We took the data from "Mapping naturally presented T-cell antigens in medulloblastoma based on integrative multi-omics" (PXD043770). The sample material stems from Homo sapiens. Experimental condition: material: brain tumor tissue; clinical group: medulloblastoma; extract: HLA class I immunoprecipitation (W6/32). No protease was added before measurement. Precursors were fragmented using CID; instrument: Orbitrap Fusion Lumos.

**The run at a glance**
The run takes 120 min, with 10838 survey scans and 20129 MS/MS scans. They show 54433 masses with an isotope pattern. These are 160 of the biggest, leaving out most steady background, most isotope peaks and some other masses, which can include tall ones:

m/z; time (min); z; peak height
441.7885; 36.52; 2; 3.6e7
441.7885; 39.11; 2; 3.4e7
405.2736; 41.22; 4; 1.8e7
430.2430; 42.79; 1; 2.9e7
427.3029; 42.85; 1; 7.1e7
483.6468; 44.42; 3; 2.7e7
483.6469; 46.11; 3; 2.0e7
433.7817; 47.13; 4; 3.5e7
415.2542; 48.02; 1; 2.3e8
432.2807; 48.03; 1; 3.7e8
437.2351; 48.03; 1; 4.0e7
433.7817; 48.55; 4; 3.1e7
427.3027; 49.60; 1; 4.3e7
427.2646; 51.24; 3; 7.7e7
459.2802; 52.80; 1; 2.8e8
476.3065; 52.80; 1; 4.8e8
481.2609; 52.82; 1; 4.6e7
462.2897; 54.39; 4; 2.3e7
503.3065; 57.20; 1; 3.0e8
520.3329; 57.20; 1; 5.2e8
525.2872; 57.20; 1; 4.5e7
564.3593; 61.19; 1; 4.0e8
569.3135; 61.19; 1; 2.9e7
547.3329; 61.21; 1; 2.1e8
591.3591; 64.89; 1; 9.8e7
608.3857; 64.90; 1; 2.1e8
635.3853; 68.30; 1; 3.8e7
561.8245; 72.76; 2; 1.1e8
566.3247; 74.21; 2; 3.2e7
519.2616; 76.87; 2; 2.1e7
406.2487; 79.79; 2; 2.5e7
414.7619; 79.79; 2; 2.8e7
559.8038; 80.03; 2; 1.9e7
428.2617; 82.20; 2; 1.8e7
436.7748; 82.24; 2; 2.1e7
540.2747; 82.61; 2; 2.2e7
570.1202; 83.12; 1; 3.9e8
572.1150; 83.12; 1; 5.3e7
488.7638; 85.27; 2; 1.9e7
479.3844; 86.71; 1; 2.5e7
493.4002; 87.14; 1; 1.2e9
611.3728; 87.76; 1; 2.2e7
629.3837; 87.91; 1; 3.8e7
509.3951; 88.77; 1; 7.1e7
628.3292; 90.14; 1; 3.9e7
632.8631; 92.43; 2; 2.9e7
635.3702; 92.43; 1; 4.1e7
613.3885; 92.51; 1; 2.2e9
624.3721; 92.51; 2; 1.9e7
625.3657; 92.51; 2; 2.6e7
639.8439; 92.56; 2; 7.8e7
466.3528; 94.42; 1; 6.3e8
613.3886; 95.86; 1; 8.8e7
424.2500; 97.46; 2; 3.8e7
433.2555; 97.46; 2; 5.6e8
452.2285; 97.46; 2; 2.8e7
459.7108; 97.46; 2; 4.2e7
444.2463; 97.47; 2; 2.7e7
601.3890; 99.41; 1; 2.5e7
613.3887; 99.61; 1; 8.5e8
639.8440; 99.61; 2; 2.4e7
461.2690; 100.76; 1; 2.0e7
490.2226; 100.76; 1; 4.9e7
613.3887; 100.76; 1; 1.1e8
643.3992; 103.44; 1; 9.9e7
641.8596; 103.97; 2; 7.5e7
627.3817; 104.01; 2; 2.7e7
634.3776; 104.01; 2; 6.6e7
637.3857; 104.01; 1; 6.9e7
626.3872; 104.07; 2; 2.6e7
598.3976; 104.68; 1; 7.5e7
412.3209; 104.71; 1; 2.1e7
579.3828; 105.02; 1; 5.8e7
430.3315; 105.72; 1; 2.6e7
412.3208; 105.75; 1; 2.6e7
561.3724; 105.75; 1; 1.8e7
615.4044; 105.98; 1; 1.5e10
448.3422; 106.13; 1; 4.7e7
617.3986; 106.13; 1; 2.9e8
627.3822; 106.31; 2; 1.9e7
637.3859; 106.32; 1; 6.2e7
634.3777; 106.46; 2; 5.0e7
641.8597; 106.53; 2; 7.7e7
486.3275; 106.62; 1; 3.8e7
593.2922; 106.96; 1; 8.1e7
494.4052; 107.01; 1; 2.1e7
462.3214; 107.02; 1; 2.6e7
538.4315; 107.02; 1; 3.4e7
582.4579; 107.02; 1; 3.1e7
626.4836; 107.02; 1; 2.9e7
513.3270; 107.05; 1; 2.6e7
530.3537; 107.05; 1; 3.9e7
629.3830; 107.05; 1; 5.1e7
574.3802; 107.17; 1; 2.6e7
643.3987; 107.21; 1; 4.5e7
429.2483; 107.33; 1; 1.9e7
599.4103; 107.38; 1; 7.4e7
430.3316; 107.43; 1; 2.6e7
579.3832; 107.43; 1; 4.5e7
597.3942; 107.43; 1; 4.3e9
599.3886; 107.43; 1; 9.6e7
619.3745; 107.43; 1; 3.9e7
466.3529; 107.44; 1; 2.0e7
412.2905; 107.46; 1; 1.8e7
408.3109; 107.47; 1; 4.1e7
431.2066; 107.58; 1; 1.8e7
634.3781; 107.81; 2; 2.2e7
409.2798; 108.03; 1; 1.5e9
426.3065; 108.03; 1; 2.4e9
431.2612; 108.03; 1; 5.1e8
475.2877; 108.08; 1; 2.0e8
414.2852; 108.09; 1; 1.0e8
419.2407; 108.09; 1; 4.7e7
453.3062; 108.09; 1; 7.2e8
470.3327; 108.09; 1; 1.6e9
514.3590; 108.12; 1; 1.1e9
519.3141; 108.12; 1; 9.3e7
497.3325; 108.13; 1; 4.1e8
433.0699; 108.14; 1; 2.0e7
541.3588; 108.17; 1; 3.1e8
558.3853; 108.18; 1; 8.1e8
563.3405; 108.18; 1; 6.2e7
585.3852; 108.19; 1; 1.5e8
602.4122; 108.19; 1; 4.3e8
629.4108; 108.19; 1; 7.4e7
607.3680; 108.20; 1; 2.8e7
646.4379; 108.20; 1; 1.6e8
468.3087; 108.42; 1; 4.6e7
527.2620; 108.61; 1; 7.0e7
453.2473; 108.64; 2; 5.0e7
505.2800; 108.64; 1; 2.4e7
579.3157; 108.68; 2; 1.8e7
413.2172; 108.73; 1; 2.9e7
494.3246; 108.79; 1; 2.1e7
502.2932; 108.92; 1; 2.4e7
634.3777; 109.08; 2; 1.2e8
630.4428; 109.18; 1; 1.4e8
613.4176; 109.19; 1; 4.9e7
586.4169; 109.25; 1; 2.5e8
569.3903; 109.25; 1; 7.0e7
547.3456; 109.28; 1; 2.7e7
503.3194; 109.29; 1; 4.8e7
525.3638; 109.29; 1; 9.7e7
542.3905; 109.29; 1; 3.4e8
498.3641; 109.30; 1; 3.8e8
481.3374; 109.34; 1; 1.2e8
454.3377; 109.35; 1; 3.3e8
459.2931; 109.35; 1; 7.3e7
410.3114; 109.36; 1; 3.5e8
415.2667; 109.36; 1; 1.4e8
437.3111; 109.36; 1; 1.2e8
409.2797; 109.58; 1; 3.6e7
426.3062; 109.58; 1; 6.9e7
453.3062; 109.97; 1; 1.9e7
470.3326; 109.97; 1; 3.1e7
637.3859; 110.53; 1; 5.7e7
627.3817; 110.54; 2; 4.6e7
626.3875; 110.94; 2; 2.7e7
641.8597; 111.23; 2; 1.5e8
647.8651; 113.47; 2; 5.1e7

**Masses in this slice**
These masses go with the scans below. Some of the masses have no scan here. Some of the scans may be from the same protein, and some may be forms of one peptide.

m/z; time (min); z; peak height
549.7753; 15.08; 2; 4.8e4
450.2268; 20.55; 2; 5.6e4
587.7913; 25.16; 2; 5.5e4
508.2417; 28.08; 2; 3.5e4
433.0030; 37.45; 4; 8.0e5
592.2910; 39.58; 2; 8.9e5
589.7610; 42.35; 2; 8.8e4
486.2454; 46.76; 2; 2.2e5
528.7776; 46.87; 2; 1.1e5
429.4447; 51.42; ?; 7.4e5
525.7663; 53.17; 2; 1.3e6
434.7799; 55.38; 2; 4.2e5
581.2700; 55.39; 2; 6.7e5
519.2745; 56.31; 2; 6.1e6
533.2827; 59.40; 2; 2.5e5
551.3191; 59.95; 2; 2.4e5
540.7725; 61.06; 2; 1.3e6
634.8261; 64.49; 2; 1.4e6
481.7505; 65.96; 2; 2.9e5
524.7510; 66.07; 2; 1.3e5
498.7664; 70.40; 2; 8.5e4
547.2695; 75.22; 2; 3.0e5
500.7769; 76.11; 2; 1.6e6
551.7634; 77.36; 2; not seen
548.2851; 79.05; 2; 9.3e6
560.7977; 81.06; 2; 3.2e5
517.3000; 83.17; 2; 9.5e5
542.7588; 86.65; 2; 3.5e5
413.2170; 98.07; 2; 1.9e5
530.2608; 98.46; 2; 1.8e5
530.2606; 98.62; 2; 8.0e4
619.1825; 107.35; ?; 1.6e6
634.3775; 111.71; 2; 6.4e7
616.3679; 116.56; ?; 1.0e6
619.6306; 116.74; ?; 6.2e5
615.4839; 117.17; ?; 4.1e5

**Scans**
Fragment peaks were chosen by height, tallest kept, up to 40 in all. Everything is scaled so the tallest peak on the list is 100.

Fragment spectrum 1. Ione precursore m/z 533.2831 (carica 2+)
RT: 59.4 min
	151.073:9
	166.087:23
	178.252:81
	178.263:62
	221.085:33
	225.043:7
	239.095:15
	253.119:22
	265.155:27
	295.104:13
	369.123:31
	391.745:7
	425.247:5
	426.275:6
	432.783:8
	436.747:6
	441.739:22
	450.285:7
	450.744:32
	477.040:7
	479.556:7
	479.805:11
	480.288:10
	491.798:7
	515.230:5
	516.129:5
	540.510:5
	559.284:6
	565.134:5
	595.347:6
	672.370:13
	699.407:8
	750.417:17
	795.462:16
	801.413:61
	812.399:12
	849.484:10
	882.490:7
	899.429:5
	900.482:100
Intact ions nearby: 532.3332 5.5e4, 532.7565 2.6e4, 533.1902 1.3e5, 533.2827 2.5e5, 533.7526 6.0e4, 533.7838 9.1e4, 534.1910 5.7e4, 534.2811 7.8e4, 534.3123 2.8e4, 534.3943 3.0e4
What it could be:
1. DTVSRLEVF, probability 99%
Protein: Replication factor C subunit 2 (RFC2, P35250)
Peak annotations: y(1) 166.09 | y(2) 265.16 | y(7)^2 425.25 | b(8)-H2O^2 441.74 | b(8)^2 450.74 | b(5) 559.28 | b(6) 672.37 | y(6) 750.42 | b(7) 801.41 | y(7) 849.48 | b(8) 900.48

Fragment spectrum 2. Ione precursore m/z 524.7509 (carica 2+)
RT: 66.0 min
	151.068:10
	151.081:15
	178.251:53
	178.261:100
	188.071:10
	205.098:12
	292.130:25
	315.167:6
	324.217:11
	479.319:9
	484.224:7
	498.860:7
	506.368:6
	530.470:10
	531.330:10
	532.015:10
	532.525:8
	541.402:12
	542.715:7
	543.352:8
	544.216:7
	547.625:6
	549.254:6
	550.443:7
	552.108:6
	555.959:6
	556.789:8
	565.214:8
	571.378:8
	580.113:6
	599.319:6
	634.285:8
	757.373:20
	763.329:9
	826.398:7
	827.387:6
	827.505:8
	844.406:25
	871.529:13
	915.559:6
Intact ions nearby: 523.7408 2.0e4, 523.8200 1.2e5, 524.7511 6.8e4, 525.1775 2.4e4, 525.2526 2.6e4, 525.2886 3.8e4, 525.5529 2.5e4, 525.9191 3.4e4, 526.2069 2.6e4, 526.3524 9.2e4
What it could be:
1. SVVEDGGLSW, probability 55%
2. SVVDENLSW, probability 35%
The fragments do not clearly separate these candidates.
Protein: CWF19-like protein 2 (CWF19L2, Q2TBE0), if the peptide is right
Peak annotations for the leading candidate: y(1) 205.10 | y(2) 292.13 | int. GGLS 315.17 | y(6) 634.29 | b(8) 757.37 | y(7) 763.33 | b(9)-H2O 826.40 | b(9) 844.41

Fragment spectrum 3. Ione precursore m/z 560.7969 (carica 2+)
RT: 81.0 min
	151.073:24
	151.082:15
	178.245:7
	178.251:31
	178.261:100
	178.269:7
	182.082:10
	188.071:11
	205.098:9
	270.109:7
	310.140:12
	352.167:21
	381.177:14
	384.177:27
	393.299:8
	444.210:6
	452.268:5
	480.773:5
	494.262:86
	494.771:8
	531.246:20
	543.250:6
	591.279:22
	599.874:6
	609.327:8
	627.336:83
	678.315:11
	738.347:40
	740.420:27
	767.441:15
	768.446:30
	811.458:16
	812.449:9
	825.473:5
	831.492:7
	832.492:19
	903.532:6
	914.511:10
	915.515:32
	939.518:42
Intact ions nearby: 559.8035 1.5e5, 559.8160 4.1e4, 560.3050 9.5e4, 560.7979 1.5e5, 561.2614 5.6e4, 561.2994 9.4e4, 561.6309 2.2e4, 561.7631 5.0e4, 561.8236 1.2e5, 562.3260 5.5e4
What it could be:
1. EVLDGLLAQY, probability 90%
Protein: Insulin-like growth factor 2 mRNA-binding protein 2 (IGF2BP2, Q9Y6M1)
Peak annotations: y(1) 182.08 | y(2) 310.14 | y(3) 381.18 | y(4) 494.26 | b(6)-H2O 609.33 | b(6) 627.34 | b(7) 740.42 | b(8) 811.46 | b(9) 939.52
Probably co-isolated: DNTIFFTTY (2+), giving y(3) 384.18 | b(4) 444.21 | y(4) 531.25 | b(5) 591.28 | y(5) 678.32 | b(6) 738.35

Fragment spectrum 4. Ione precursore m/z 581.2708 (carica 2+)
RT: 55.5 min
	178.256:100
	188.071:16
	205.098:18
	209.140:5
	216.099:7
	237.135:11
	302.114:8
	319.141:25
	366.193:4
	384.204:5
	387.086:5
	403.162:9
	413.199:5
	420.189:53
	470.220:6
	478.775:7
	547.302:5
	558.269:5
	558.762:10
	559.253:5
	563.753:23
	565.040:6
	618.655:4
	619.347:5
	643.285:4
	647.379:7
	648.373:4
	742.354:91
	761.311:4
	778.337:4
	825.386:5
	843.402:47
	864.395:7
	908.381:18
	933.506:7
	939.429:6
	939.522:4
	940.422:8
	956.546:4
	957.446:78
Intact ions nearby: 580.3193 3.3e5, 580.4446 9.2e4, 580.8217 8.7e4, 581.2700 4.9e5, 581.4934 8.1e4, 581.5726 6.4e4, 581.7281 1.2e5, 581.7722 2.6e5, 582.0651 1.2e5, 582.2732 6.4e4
What it could be:
1. HVFSDGVTNW, probability 99%
Protein: Induced myeloid leukemia cell differentiation protein Mcl-1 (MCL1, Q07820)
Peak annotations: y(1) 205.10 | a(2) 209.14 | int. TN 216.10 | b(2) 237.14 | y(2)-NH3 302.11 | y(2) 319.14 | b(3)-H2O 366.19 | b(3) 384.20 | y(3)-NH3 403.16 | b(8)-H2O^2 413.20 | y(3) 420.19 | b(9)-H2O^2 470.22 | y(5)-H2O 558.27 | y(5)-NH3 559.25 | b(6) 643.29 | b(7) 742.35 | y(7)-NH3 761.31 | y(7) 778.34 | b(8)-H2O 825.39 | b(8) 843.40 | y(8)-NH3 908.38 | b(9)-H2O 939.43 | b(9)-NH3 940.42 | b(9) 957.45

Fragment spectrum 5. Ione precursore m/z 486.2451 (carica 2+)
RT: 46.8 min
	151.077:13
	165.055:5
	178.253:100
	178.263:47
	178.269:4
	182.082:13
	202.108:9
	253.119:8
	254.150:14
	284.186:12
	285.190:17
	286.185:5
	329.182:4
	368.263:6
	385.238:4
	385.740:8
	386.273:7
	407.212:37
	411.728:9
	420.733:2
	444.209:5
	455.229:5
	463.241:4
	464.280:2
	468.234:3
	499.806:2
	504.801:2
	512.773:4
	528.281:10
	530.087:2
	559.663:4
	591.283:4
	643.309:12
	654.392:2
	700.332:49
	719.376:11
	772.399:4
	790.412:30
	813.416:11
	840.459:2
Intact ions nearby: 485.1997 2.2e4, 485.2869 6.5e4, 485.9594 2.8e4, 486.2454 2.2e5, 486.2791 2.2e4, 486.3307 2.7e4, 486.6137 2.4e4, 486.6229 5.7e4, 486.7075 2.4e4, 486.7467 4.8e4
What it could be:
1. GTIGDFKAY, probability 99%
Protein: BOS complex subunit NOMO1 (NOMO1, Q15155) (or a close relative)
Peak annotations: y(1) 182.08 | y(2) 253.12 | b(3)-H2O 254.15 | b(4) 329.18 | y(7)^2 407.21 | b(5) 444.21 | y(4) 528.28 | b(6) 591.28 | y(5) 643.31 | y(6) 700.33 | b(7) 719.38 | b(8)-H2O 772.40 | b(8) 790.41 | y(7) 813.42

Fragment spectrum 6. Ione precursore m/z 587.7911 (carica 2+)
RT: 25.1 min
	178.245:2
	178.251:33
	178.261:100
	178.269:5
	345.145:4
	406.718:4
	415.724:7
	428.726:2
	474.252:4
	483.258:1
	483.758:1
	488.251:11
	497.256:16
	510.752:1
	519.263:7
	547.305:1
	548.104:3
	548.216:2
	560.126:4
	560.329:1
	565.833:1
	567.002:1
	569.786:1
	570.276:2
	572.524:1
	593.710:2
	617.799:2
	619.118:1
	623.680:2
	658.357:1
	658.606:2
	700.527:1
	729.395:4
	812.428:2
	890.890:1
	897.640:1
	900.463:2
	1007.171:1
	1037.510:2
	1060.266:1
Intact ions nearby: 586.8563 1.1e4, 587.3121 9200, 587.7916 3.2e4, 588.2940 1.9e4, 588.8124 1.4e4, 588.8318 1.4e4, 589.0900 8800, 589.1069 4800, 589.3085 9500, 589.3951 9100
What it could be:
1. HHRNIATYY, probability 99%
Protein: Mitogen-activated protein kinase kinase kinase kinase 4 (MAP4K4, O95819) (or a close relative)
Peak annotations: y(2) 345.15 | b(7)-H2O^2 406.72 | b(7)^2 415.72 | b(8)-H2O^2 488.25 | b(8)^2 497.26 | y(8)-NH3^2 510.75 | y(8)^2 519.26 | b(5) 658.36 | b(6) 729.40 | b(7)-H2O 812.43 | y(7) 900.46 | y(8) 1037.51

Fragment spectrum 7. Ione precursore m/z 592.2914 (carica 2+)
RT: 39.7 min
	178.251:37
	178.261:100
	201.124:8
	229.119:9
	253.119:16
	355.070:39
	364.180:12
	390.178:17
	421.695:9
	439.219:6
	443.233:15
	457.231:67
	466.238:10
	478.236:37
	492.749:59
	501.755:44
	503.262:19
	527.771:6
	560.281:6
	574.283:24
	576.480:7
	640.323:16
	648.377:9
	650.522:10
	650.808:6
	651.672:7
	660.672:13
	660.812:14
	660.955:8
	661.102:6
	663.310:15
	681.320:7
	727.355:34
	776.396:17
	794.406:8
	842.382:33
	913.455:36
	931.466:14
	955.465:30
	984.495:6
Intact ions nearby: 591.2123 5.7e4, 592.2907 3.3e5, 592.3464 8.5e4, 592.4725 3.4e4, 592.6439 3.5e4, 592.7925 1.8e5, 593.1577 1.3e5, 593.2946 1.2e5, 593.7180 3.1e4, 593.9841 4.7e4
What it could be:
1. EVLDSHIHAY, probability 99%
Protein: Receptor-type tyrosine-protein phosphatase zeta (PTPRZ1, P23471)
Peak annotations: a(2) 201.12 | b(2) 229.12 | y(2) 253.12 | y(6)^2 364.18 | y(3) 390.18 | y(7)^2 421.70 | b(4)-H2O 439.22 | b(4) 457.23 | b(8)^2 466.24 | y(8)^2 478.24 | b(9)-H2O^2 492.75 | b(9)^2 501.76 | y(4) 503.26 | y(9)^2 527.77 | y(5) 640.32 | b(6)-H2O 663.31 | b(6) 681.32 | y(6) 727.36 | b(7)-H2O 776.40 | b(7) 794.41 | y(7) 842.38 | b(8)-H2O 913.46 | b(8) 931.47 | y(8) 955.47 | b(9)-H2O 984.50

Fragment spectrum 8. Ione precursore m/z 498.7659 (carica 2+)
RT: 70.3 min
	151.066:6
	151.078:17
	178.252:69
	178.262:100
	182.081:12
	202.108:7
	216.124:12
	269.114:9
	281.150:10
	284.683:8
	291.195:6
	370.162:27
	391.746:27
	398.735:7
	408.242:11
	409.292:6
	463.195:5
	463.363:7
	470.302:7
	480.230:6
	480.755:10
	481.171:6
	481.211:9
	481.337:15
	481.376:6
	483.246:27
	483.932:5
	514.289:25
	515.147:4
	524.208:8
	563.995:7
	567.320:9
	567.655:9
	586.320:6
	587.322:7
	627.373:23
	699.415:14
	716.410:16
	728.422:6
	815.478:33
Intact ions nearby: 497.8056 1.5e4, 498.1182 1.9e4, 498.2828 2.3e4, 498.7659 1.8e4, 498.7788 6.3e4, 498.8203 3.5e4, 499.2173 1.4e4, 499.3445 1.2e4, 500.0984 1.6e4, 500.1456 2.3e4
What it could be:
1. TVVDVLTSY, probability 99%
Protein: Inversin (INVS, Q9Y283)
Peak annotations: y(1) 182.08 | y(2) 269.11 | y(3) 370.16 | y(4) 483.25 | b(5) 514.29 | b(6) 627.37 | b(7) 728.42

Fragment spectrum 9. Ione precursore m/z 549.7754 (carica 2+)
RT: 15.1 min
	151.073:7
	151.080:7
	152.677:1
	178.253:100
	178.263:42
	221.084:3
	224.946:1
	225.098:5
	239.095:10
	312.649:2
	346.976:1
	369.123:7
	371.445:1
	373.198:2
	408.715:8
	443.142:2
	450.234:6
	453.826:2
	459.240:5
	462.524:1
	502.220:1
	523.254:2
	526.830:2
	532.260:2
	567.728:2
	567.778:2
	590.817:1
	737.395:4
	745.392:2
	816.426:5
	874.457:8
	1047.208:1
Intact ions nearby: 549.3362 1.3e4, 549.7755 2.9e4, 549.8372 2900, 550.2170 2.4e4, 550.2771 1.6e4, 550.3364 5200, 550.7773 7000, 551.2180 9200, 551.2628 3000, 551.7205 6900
What it could be:
1. SHHRNIATY, probability 99%
Protein: Mitogen-activated protein kinase kinase kinase kinase 4 (MAP4K4, O95819) (or a close relative)
Peak annotations: b(2) 225.10 | b(6)^2 373.20 | b(7)^2 408.72 | b(8)-H2O^2 450.23 | b(8)^2 459.24 | y(6) 737.40 | b(6) 745.39 | b(7) 816.43 | y(7) 874.46

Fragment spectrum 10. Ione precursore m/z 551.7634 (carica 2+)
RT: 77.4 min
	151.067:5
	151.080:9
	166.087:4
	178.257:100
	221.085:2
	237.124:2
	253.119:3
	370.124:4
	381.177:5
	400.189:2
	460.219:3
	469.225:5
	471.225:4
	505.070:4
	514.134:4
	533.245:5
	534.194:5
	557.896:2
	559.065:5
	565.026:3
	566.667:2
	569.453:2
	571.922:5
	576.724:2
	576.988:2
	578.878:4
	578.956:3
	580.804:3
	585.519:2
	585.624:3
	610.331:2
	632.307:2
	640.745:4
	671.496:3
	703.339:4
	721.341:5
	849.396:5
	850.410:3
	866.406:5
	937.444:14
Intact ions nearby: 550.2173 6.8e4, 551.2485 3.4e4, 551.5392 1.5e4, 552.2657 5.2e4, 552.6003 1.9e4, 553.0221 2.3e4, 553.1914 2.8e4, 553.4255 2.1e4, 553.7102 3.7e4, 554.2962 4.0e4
What it could be:
1. EVANFAAYAF, probability 90%
Protein: Magnesium transporter NIPA2 (NIPA2, Q8N8Q9)
Peak annotations: y(1) 166.09 | y(2) 237.12 | y(3) 400.19 | y(4) 471.23 | b(6) 632.31 | b(7) 703.34 | b(8) 866.41 | b(9) 937.44

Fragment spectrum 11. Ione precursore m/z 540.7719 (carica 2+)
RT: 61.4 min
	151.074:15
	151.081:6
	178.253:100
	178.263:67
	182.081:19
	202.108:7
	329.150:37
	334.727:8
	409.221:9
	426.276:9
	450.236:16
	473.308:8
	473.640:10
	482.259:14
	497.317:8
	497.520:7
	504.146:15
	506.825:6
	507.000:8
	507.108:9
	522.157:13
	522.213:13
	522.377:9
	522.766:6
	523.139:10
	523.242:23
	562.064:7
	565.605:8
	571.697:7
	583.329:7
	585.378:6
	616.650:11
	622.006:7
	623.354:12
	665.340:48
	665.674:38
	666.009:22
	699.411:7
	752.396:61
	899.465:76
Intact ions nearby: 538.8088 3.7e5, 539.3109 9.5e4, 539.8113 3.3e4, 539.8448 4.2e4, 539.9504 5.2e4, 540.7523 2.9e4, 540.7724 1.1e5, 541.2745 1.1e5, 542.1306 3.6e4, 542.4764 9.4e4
What it could be:
1. SHAITLEFY, probability 99%
Protein: BOS complex subunit NOMO1 (NOMO1, Q15155) (or a close relative)
Peak annotations: y(1) 182.08 | y(2) 329.15 | b(4) 409.22 | b(8)^2 450.24 | b(6) 623.35 | b(7) 752.40 | b(8) 899.47

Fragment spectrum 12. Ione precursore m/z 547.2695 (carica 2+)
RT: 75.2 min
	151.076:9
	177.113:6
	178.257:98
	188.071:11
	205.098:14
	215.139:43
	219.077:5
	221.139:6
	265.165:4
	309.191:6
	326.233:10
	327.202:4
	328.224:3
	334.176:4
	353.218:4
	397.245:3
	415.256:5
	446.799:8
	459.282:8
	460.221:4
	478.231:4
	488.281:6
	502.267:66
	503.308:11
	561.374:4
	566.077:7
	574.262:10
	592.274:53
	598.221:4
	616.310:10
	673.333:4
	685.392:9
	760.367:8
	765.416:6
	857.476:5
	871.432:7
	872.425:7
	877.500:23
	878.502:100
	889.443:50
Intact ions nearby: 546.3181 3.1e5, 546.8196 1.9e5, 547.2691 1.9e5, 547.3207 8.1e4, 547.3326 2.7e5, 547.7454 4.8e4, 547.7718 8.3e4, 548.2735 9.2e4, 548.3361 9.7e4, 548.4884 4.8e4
What it could be:
1. SVFSGNPSIW, probability 99%
Protein: Transmembrane protein 214 (TMEM214, Q6NUQ4)
Peak annotations: y(1) 205.10 | b(3) 334.18 | b(5)-H2O 460.22 | b(5) 478.23 | y(4) 502.27 | b(6)-H2O 574.26 | b(6) 592.27 | y(5) 616.31 | y(6) 673.33 | y(7) 760.37 | b(9)-H2O 871.43 | b(9)-NH3 872.43 | b(9) 889.44

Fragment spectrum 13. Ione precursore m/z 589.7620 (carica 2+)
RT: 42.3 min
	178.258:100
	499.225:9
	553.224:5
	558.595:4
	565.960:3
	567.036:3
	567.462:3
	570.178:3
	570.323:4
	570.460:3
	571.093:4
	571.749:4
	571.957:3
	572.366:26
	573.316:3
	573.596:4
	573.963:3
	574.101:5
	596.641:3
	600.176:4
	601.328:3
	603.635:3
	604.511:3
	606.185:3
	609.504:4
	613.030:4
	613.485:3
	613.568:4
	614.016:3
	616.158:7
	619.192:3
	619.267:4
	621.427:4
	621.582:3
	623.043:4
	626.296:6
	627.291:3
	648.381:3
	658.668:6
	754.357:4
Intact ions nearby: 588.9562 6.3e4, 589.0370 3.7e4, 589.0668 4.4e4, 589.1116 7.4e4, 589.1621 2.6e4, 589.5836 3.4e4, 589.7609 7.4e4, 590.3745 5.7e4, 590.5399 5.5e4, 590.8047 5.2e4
What it could be:
1. DHM(+15.99)LIQNEY, probability 45%
2. DHM(+15.99)IIQNEY, probability 45%
The I/L forms fit the peaks equally well.
Protein: Wee1-like protein kinase (WEE1, P30291) (or a close relative)
Peak annotations for the leading candidate: b(8)^2 499.23 | y(4) 553.22 | b(5) 626.30 | b(6) 754.36

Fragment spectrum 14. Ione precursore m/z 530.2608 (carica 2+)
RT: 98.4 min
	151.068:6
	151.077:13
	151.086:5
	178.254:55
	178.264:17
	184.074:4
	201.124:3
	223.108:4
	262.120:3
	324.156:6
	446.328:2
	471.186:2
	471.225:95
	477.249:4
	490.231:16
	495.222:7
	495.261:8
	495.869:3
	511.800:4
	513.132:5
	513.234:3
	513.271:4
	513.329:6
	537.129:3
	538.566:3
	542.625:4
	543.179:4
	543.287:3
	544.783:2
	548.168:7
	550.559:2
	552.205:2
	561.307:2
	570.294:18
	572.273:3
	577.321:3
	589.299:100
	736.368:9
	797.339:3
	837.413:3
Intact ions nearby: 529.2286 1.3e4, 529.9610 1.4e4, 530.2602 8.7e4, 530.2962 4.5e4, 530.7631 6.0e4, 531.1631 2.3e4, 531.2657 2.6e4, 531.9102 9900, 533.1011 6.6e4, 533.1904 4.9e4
What it could be:
1. DINFVFTGF, probability 99%
Protein: BOS complex subunit NOMO1 (NOMO1, Q15155) (or a close relative)
Peak annotations: a(2) 201.12 | y(2) 223.11 | int. NF 262.12 | y(3) 324.16 | y(4) 471.23 | b(4) 490.23 | int. FVFT 495.26 | a(5) 561.31 | y(5) 570.29 | b(5)-NH3 572.27 | b(5) 589.30 | b(6) 736.37 | b(7) 837.41

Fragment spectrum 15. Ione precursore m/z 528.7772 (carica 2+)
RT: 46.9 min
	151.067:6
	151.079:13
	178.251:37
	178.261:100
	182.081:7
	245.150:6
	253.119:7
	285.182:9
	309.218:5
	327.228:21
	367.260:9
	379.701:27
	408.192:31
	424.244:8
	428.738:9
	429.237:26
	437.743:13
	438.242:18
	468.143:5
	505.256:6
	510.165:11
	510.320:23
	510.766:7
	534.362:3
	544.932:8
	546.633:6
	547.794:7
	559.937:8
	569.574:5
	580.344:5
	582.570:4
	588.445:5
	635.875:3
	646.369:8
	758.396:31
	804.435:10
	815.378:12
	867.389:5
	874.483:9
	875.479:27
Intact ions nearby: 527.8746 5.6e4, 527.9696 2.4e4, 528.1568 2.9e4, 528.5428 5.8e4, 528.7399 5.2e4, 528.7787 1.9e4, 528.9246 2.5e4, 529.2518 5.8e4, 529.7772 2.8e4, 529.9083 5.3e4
What it could be:
1. TQRLFSAAY, probability 90%
Protein: Probable oxidoreductase PXDNL (PXDNL, A1KZ92)
Peak annotations: y(1) 182.08 | y(2) 253.12 | b(8)-H2O^2 429.24 | b(8)^2 438.24 | b(5) 646.37 | b(7) 804.44 | b(8) 875.48

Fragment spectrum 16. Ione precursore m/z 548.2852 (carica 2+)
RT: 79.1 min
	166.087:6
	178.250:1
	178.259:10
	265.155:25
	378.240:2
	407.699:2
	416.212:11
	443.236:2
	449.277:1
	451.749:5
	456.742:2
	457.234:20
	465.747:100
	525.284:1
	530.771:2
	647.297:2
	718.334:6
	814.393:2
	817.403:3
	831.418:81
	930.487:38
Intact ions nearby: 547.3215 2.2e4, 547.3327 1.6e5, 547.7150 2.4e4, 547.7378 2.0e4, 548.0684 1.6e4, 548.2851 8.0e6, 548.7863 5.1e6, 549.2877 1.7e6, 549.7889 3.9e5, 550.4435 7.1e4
What it could be:
1. THFNFAIVF, probability 99%
Protein: Histone deacetylase complex subunit SAP18 (SAP18, O00422)
Peak annotations: y(1) 166.09 | y(2) 265.16 | y(3) 378.24 | b(7)-NH3^2 407.70 | b(7)^2 416.21 | y(4) 449.28 | b(8)-H2O^2 456.74 | b(8)-NH3^2 457.23 | b(8)^2 465.75 | b(5) 647.30 | b(6) 718.33 | b(7)-NH3 814.39 | b(7) 831.42 | b(8) 930.49

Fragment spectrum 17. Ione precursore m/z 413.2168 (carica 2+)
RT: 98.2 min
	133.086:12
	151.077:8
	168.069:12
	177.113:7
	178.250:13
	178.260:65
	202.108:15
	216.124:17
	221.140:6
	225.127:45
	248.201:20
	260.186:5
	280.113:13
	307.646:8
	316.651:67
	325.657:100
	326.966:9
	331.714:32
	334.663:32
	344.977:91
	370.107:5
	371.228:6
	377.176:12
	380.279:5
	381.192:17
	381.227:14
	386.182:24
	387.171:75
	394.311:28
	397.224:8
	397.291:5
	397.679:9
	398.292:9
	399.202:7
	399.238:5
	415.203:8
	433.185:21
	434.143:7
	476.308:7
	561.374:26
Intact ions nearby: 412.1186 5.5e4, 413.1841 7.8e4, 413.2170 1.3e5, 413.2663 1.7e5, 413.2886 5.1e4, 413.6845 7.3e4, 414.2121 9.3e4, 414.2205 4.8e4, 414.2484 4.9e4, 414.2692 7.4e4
What it could be: no reliable match

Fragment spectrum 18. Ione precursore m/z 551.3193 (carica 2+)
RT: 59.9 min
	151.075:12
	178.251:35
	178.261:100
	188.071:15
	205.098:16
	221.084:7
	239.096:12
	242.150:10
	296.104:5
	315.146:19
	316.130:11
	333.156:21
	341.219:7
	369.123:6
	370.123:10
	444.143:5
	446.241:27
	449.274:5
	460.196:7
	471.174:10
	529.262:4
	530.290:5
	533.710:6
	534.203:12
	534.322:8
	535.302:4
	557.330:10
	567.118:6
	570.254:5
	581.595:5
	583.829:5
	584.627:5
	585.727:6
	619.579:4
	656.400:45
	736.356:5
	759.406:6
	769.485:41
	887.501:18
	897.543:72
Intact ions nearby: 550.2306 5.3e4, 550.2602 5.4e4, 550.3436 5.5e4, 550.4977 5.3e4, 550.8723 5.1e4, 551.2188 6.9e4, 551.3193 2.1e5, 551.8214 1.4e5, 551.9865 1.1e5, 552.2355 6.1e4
What it could be:
1. ITKDVVLQW, probability 99%
Protein: Mitogen-activated protein kinase kinase kinase kinase 4 (MAP4K4, O95819) (or a close relative)
Peak annotations: y(1) 205.10 | int. LQ 242.15 | y(2)-H2O 315.15 | y(2)-NH3 316.13 | y(2) 333.16 | int. VLQ 341.22 | y(3) 446.24 | b(8)^2 449.27 | b(5) 557.33 | b(6) 656.40 | y(6) 759.41 | b(7) 769.49 | y(7) 887.50 | b(8) 897.54

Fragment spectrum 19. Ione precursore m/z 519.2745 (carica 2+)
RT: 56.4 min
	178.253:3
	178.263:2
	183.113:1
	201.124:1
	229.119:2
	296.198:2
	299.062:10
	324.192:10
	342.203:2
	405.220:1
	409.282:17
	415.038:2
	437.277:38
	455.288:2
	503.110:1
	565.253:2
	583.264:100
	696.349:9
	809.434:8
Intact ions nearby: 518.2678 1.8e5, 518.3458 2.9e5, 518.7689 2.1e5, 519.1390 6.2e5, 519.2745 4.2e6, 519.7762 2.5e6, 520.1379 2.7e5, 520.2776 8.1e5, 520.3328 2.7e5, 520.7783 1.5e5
What it could be:
1. EVIIPHSGW, probability 90%
Protein: Catenin delta-1 (CTNND1, O60716)
Peak annotations: a(2) 201.12 | b(2) 229.12 | b(3)-H2O 324.19 | b(3) 342.20 | y(7)^2 405.22 | b(4)-H2O 437.28 | b(4) 455.29 | y(5)-H2O 565.25 | y(5) 583.26 | y(6) 696.35 | y(7) 809.43

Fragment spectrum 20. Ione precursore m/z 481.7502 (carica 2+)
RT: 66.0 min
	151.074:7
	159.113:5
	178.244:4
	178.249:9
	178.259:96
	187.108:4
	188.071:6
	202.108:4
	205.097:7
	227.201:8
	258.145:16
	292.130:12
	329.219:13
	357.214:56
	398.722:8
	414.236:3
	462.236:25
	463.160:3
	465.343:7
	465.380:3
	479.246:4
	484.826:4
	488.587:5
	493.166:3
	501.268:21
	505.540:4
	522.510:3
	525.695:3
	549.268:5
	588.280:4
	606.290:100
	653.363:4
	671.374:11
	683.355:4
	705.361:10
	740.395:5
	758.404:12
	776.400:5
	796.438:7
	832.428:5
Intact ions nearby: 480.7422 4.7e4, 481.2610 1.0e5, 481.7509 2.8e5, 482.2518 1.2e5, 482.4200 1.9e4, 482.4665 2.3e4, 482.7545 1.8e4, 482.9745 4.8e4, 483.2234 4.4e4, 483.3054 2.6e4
What it could be:
1. SVAVGSGLSW, probability 99%
Protein: Nucleoporin Nup37 (NUP37, Q8NFH4)
Peak annotations: a(2) 159.11 | b(2) 187.11 | y(1) 205.10 | b(3) 258.15 | y(2) 292.13 | a(4) 329.22 | b(4) 357.21 | b(5) 414.24 | y(4) 462.24 | b(6) 501.27 | y(5) 549.27 | y(6)-H2O 588.28 | y(6) 606.29 | b(8)-H2O 653.36 | b(8) 671.37 | y(7) 705.36 | b(9)-H2O 740.40 | b(9) 758.40 | y(8) 776.40

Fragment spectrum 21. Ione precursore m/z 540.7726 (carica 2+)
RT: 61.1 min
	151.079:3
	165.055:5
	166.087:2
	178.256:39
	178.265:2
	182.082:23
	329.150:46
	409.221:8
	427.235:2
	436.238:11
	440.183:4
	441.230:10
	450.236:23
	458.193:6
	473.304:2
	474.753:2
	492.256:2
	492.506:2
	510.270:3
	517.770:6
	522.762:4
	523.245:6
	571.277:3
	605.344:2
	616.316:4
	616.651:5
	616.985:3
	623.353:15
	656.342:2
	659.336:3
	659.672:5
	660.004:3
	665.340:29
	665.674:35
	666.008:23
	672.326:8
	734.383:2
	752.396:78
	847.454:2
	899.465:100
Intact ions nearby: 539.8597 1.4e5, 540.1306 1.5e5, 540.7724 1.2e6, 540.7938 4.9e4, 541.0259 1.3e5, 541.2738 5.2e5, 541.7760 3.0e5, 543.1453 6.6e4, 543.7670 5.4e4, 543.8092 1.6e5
Same precursor as scan 11 and at about the same time. Recurring here: that scan's b(4), b(6), b(7), b(8), b(8)^2, y(1) and y(2).
What it could be:
1. SHAITLEFY, probability 99%
Protein: BOS complex subunit NOMO1 (NOMO1, Q15155) (or a close relative)
Peak annotations: y(1) 182.08 | y(2) 329.15 | b(4) 409.22 | y(3)-H2O 440.18 | b(8)-H2O^2 441.23 | b(8)^2 450.24 | y(3) 458.19 | b(5)-H2O 492.26 | b(5) 510.27 | y(4) 571.28 | b(6)-H2O 605.34 | b(6) 623.35 | y(5) 672.33 | b(7)-H2O 734.38 | b(7) 752.40 | b(8) 899.47

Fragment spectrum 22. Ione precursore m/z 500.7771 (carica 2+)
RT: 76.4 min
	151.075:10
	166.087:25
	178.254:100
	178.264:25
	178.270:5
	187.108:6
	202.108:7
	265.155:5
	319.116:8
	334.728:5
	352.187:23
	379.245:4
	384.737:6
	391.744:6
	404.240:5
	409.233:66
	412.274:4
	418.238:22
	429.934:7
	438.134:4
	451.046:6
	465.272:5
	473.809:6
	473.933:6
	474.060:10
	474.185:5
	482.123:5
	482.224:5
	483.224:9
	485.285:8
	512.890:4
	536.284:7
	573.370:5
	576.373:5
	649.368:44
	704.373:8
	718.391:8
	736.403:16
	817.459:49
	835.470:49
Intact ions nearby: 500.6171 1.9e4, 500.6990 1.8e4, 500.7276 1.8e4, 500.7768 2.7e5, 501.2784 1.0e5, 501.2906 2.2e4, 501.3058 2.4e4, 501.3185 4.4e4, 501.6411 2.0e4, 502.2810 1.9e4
What it could be:
1. DHVALLSVF, probability 99%
Protein: ATP-dependent RNA helicase A (DHX9, Q08211)
Peak annotations: y(1) 166.09 | int. SV 187.11 | y(2) 265.16 | y(3) 352.19 | b(8)-H2O^2 409.23 | b(8)^2 418.24 | y(4) 465.27 | b(5) 536.28 | b(6) 649.37 | b(7)-H2O 718.39 | b(7) 736.40 | b(8)-H2O 817.46 | b(8) 835.47

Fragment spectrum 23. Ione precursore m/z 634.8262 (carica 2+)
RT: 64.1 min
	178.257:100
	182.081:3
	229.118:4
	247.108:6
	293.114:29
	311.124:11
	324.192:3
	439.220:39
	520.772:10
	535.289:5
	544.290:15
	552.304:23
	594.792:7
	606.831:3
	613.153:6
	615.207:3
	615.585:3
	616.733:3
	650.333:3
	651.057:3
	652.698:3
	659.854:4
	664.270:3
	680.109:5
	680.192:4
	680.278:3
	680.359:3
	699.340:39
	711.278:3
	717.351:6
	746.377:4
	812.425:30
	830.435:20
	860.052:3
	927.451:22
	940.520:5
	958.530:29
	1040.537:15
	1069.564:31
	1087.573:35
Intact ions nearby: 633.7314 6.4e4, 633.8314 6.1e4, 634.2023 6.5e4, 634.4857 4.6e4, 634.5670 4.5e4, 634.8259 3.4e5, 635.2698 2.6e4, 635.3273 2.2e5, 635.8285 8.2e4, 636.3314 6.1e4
What it could be:
1. EVIDLM(+15.99)IKEY, probability 99%
Protein: PHD finger protein 10 (PHF10, Q8WUB8)
Peak annotations: y(1) 182.08 | b(2) 229.12 | y(2)-H2O 293.11 | y(2) 311.12 | b(3)-H2O 324.19 | y(3) 439.22 | y(8)^2 520.77 | b(9)-H2O^2 535.29 | b(9)^2 544.29 | y(4) 552.30 | y(5) 699.34 | b(6) 717.35 | y(6) 812.43 | b(7) 830.44 | y(7) 927.45 | b(8)-H2O 940.52 | b(8) 958.53 | y(8) 1040.54 | b(9)-H2O 1069.56 | b(9) 1087.57

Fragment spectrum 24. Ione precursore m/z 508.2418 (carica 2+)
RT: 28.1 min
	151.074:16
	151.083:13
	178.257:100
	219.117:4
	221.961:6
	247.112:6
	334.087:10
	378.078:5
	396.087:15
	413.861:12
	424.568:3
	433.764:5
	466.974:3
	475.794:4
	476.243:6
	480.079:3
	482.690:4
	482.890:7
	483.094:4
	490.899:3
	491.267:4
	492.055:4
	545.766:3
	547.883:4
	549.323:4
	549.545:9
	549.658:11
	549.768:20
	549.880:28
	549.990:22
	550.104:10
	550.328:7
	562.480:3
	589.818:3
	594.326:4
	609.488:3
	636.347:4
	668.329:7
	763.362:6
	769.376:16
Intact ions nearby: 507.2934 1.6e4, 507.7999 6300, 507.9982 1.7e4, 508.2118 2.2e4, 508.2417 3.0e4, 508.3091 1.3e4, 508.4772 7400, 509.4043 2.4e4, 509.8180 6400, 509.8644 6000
What it could be:
1. M(+15.99)VTGETKSF, probability 90%
Protein: Synaptic vesicle membrane protein VAT-1 homolog-like (VAT1L, Q9HCJ6)
Peak annotations: a(2) 219.12 | b(2) 247.11 | precursor-CH4SO^2 476.24 | y(6) 668.33 | b(7) 763.36 | y(7) 769.38

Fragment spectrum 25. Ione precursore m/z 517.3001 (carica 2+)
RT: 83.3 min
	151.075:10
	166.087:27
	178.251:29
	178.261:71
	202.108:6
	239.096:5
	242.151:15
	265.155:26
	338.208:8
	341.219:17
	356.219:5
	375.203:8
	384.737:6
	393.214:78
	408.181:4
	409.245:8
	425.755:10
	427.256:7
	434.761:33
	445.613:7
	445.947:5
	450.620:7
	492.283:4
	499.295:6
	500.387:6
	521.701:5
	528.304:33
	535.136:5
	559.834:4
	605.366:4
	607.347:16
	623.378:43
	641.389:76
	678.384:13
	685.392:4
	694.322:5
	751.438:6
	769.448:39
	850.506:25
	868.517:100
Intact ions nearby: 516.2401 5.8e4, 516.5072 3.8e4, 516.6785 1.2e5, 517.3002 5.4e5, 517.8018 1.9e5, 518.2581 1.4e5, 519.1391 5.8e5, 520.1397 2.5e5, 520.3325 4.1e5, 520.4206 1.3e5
What it could be:
1. EIIATIQVF, probability 99%
Protein: Fanconi anemia group C protein (FANCC, Q00597)
Peak annotations: y(1) 166.09 | int. IQ 242.15 | y(2) 265.16 | b(3)-H2O 338.21 | int. IQV 341.22 | b(3) 356.22 | y(3)-H2O 375.20 | y(3) 393.21 | b(4)-H2O 409.25 | b(4) 427.26 | b(5) 528.30 | y(5) 607.35 | b(6)-H2O 623.38 | b(6) 641.39 | y(6) 678.38 | b(7)-H2O 751.44 | b(7) 769.45 | b(8)-H2O 850.51 | b(8) 868.52

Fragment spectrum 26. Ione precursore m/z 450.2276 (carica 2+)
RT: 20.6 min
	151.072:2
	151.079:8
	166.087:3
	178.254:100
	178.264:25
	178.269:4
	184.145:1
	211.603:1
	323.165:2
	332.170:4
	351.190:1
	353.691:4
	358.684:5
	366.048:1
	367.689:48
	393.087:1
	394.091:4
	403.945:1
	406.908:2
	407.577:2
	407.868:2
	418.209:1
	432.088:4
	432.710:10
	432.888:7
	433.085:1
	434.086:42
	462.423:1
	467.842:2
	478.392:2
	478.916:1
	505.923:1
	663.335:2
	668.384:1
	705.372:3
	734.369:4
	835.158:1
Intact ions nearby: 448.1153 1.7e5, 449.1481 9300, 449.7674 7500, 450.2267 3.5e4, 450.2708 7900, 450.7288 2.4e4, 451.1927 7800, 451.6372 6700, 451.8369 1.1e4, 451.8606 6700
What it could be:
1. GHRGPSAAF, probability 99%
Protein: Proto-oncogene tyrosine-protein kinase Src (SRC, P12931)
Peak annotations: y(1) 166.09 | b(7)-H2O^2 323.17 | b(7)^2 332.17 | b(3) 351.19 | b(8)-H2O^2 358.68 | b(8)^2 367.69 | b(7) 663.34 | y(7) 705.37 | b(8) 734.37

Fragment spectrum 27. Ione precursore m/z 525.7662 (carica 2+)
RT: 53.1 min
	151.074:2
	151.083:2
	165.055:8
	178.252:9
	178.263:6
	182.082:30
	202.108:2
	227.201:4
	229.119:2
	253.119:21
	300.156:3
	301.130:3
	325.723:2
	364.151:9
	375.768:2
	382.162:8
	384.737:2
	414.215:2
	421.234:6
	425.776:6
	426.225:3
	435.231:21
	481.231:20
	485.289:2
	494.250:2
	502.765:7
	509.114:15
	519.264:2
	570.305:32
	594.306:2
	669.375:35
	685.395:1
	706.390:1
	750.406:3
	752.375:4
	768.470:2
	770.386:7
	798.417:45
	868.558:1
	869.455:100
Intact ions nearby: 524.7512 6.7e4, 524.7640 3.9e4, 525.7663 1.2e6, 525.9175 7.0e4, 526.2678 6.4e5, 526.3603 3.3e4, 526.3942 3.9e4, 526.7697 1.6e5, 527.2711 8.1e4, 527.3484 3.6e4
What it could be:
1. YHLGVVEAY, probability 99%
Protein: ATP-dependent RNA helicase A (DHX9, Q08211)
Peak annotations: y(1) 182.08 | int. VE 229.12 | y(2) 253.12 | int. VEA 300.16 | b(2) 301.13 | y(3)-H2O 364.15 | y(3) 382.16 | b(3) 414.22 | b(8)-H2O^2 426.23 | b(8)^2 435.23 | y(4) 481.23 | b(5) 570.31 | b(6) 669.38 | y(7) 750.41 | b(7) 798.42 | b(8) 869.46

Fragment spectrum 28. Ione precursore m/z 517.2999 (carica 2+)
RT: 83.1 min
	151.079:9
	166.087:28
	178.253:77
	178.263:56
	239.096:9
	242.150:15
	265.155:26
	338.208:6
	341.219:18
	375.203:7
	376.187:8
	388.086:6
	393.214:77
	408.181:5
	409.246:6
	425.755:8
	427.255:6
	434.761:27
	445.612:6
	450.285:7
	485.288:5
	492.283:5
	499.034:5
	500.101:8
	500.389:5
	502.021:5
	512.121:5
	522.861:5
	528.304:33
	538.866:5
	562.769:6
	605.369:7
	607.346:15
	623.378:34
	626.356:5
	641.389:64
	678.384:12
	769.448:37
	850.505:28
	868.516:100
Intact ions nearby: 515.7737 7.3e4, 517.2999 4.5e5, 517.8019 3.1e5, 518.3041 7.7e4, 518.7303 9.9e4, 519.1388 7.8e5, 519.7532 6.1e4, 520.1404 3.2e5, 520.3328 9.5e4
Same precursor as scan 25 and at about the same time. Recurring here: that scan's b(6), b(7), b(8), y(1), y(2), y(3), y(5) and y(6).
What it could be:
1. EIIATIQVF, probability 99%
Protein: Fanconi anemia group C protein (FANCC, Q00597)
Peak annotations: y(1) 166.09 | int. IQ 242.15 | y(2) 265.16 | b(3)-H2O 338.21 | int. IQV 341.22 | y(3)-H2O 375.20 | y(3)-NH3 376.19 | y(3) 393.21 | b(4)-H2O 409.25 | b(4) 427.26 | b(5) 528.30 | y(5) 607.35 | b(6)-H2O 623.38 | b(6) 641.39 | y(6) 678.38 | b(7) 769.45 | b(8)-H2O 850.51 | b(8) 868.52

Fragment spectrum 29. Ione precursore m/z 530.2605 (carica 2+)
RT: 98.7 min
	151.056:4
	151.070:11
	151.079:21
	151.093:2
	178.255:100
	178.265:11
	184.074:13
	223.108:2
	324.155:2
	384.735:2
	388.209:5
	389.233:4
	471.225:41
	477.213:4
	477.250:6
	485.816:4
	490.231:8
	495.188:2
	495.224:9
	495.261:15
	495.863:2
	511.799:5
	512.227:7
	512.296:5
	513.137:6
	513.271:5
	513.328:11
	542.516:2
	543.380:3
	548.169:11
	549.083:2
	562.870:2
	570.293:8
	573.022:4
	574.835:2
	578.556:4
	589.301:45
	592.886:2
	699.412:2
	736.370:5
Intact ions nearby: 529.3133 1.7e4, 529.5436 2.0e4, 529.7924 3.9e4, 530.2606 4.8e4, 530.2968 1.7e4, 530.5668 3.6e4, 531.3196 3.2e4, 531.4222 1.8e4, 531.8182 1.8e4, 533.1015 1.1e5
Same precursor as scan 14 and at about the same time. Shared peaks include scan 14's b(4), b(5), b(6), y(2), y(3), y(4) and y(5).
What it could be:
1. DINFVFTGF, probability 99%
Protein: BOS complex subunit NOMO1 (NOMO1, Q15155) (or a close relative)
Peak annotations: y(2) 223.11 | y(3) 324.16 | y(4) 471.23 | b(4) 490.23 | int. FVFT 495.26 | y(5) 570.29 | b(5) 589.30 | b(6) 736.37

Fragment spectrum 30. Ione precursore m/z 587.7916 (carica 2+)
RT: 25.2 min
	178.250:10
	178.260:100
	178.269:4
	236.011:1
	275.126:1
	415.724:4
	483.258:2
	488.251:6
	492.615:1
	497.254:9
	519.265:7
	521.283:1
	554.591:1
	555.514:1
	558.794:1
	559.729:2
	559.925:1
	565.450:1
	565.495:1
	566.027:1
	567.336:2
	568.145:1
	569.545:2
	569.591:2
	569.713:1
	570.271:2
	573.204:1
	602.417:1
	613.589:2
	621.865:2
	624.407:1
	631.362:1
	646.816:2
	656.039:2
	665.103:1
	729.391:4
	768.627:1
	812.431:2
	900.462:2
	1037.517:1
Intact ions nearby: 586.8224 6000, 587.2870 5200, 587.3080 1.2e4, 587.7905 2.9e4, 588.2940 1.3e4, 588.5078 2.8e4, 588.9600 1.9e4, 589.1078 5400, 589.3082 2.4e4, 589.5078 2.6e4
The same precursor as scan 6 and at about the same time. The peaks in common include scan 6's b(6), b(7)^2, b(8)^2, y(7), y(8) and y(8)^2.
What it could be:
1. HHRNIATYY, probability 99%
Protein: Mitogen-activated protein kinase kinase kinase kinase 4 (MAP4K4, O95819) (or a close relative)
Peak annotations: b(2) 275.13 | b(7)^2 415.72 | b(8)-H2O^2 488.25 | b(8)^2 497.25 | y(8)^2 519.27 | b(6) 729.39 | b(7)-H2O 812.43 | y(7) 900.46 | y(8) 1037.52

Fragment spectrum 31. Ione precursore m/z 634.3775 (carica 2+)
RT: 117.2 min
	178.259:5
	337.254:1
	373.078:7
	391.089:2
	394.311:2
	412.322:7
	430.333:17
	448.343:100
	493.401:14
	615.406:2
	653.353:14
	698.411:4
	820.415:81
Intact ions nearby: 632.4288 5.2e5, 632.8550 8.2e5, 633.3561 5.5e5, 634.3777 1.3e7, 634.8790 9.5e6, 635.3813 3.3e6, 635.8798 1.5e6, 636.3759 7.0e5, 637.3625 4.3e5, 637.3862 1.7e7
What it could be: unassigned

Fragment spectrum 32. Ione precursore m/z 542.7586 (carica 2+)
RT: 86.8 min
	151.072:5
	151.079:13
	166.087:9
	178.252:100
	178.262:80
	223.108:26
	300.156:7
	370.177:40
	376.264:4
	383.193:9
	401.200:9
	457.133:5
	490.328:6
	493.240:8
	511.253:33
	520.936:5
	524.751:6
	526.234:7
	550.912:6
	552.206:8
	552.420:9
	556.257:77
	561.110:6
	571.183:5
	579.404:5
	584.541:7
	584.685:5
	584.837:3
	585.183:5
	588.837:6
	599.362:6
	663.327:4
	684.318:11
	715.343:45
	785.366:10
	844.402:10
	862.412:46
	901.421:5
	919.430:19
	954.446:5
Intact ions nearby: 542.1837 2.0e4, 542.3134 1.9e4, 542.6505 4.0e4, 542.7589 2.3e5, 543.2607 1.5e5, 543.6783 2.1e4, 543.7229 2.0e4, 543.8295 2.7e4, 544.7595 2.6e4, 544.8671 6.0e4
What it could be:
1. EVATQWFGF, probability 99%
Protein: eEF1A lysine and N-terminal methyltransferase (METTL13, Q8N6R0)
Peak annotations: y(1) 166.09 | y(2) 223.11 | b(3) 300.16 | y(3) 370.18 | b(4)-H2O 383.19 | b(4) 401.20 | b(5)-H2O 511.25 | y(4) 556.26 | y(5) 684.32 | b(6) 715.34 | y(6) 785.37 | b(7)-H2O 844.40 | b(7) 862.41 | b(8)-H2O 901.42 | b(8) 919.43

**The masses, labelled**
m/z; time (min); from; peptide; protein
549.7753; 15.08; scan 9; SHHRNIATY; MAP4K4 (or a close relative)
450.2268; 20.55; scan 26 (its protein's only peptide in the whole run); GHRGPSAAF; SRC (rests on one peptide)
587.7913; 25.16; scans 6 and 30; HHRNIATYY; MAP4K4 (or a close relative)
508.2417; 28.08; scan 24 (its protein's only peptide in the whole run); M(+15.99)VTGETKSF; VAT1L (rests on one peptide)
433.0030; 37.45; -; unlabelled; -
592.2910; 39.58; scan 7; EVLDSHIHAY; PTPRZ1
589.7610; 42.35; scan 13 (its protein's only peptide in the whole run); DHM(+15.99)LIQNEY (I or L uncertain); WEE1 (or a close relative) (rests on one peptide)
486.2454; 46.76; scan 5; GTIGDFKAY; NOMO1 (or a close relative)
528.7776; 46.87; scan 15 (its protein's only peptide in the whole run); TQRLFSAAY; PXDNL (rests on one peptide)
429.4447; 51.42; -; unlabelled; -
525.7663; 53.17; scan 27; YHLGVVEAY; DHX9
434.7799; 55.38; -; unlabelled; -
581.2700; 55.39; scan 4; HVFSDGVTNW; MCL1
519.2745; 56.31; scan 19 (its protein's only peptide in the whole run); EVIIPHSGW; CTNND1 (rests on one peptide)
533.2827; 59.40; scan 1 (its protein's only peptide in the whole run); DTVSRLEVF; RFC2 (rests on one peptide)
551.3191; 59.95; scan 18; ITKDVVLQW; MAP4K4 (or a close relative)
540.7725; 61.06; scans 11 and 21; SHAITLEFY; NOMO1 (or a close relative)
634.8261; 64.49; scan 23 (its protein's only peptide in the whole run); EVIDLM(+15.99)IKEY; PHF10 (rests on one peptide)
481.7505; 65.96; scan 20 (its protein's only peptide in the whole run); SVAVGSGLSW; NUP37 (rests on one peptide)
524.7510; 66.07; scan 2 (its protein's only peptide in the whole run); SVVEDGGLSW (uncertain); CWF19L2, if the peptide is right (rests on one peptide)
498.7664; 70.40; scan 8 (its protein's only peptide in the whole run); TVVDVLTSY; INVS (rests on one peptide)
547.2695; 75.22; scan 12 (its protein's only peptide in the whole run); SVFSGNPSIW; TMEM214 (rests on one peptide)
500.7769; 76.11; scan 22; DHVALLSVF; DHX9
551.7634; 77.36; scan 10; EVANFAAYAF; NIPA2
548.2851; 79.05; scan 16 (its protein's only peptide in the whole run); THFNFAIVF; SAP18 (rests on one peptide)
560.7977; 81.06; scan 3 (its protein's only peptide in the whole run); EVLDGLLAQY; IGF2BP2 (rests on one peptide)
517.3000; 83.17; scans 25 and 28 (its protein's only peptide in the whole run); EIIATIQVF; FANCC (rests on one peptide)
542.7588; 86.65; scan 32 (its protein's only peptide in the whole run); EVATQWFGF; METTL13 (rests on one peptide)
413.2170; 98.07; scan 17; unlabelled; -
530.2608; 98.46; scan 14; DINFVFTGF; NOMO1 (or a close relative)
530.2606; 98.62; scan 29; DINFVFTGF; NOMO1 (or a close relative)
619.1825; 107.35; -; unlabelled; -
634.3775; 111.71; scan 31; unlabelled; -
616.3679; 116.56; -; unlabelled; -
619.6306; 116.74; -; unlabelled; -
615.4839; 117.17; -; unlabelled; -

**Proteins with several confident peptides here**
- Scans 5, 11, 14, 21 and 29: 3 peptides of BOS complex subunit NOMO1 (NOMO1, Q15155). These scans cover residues 121-129, 597-605 and 865-873 of its 1222 residues. Each could also come from a close relative.
- Scans 6, 9, 18 and 30: 3 peptides of Mitogen-activated protein kinase kinase kinase kinase 4 (MAP4K4, O95819). These scans cover residues 77-86 and 1150-1158 of its 1239 residues. Each could also come from a close relative.
- Scans 22 and 27: 2 peptides of ATP-dependent RNA helicase A (DHX9, Q08211). These scans cover residues 251-259 and 914-922 of its 1270 residues.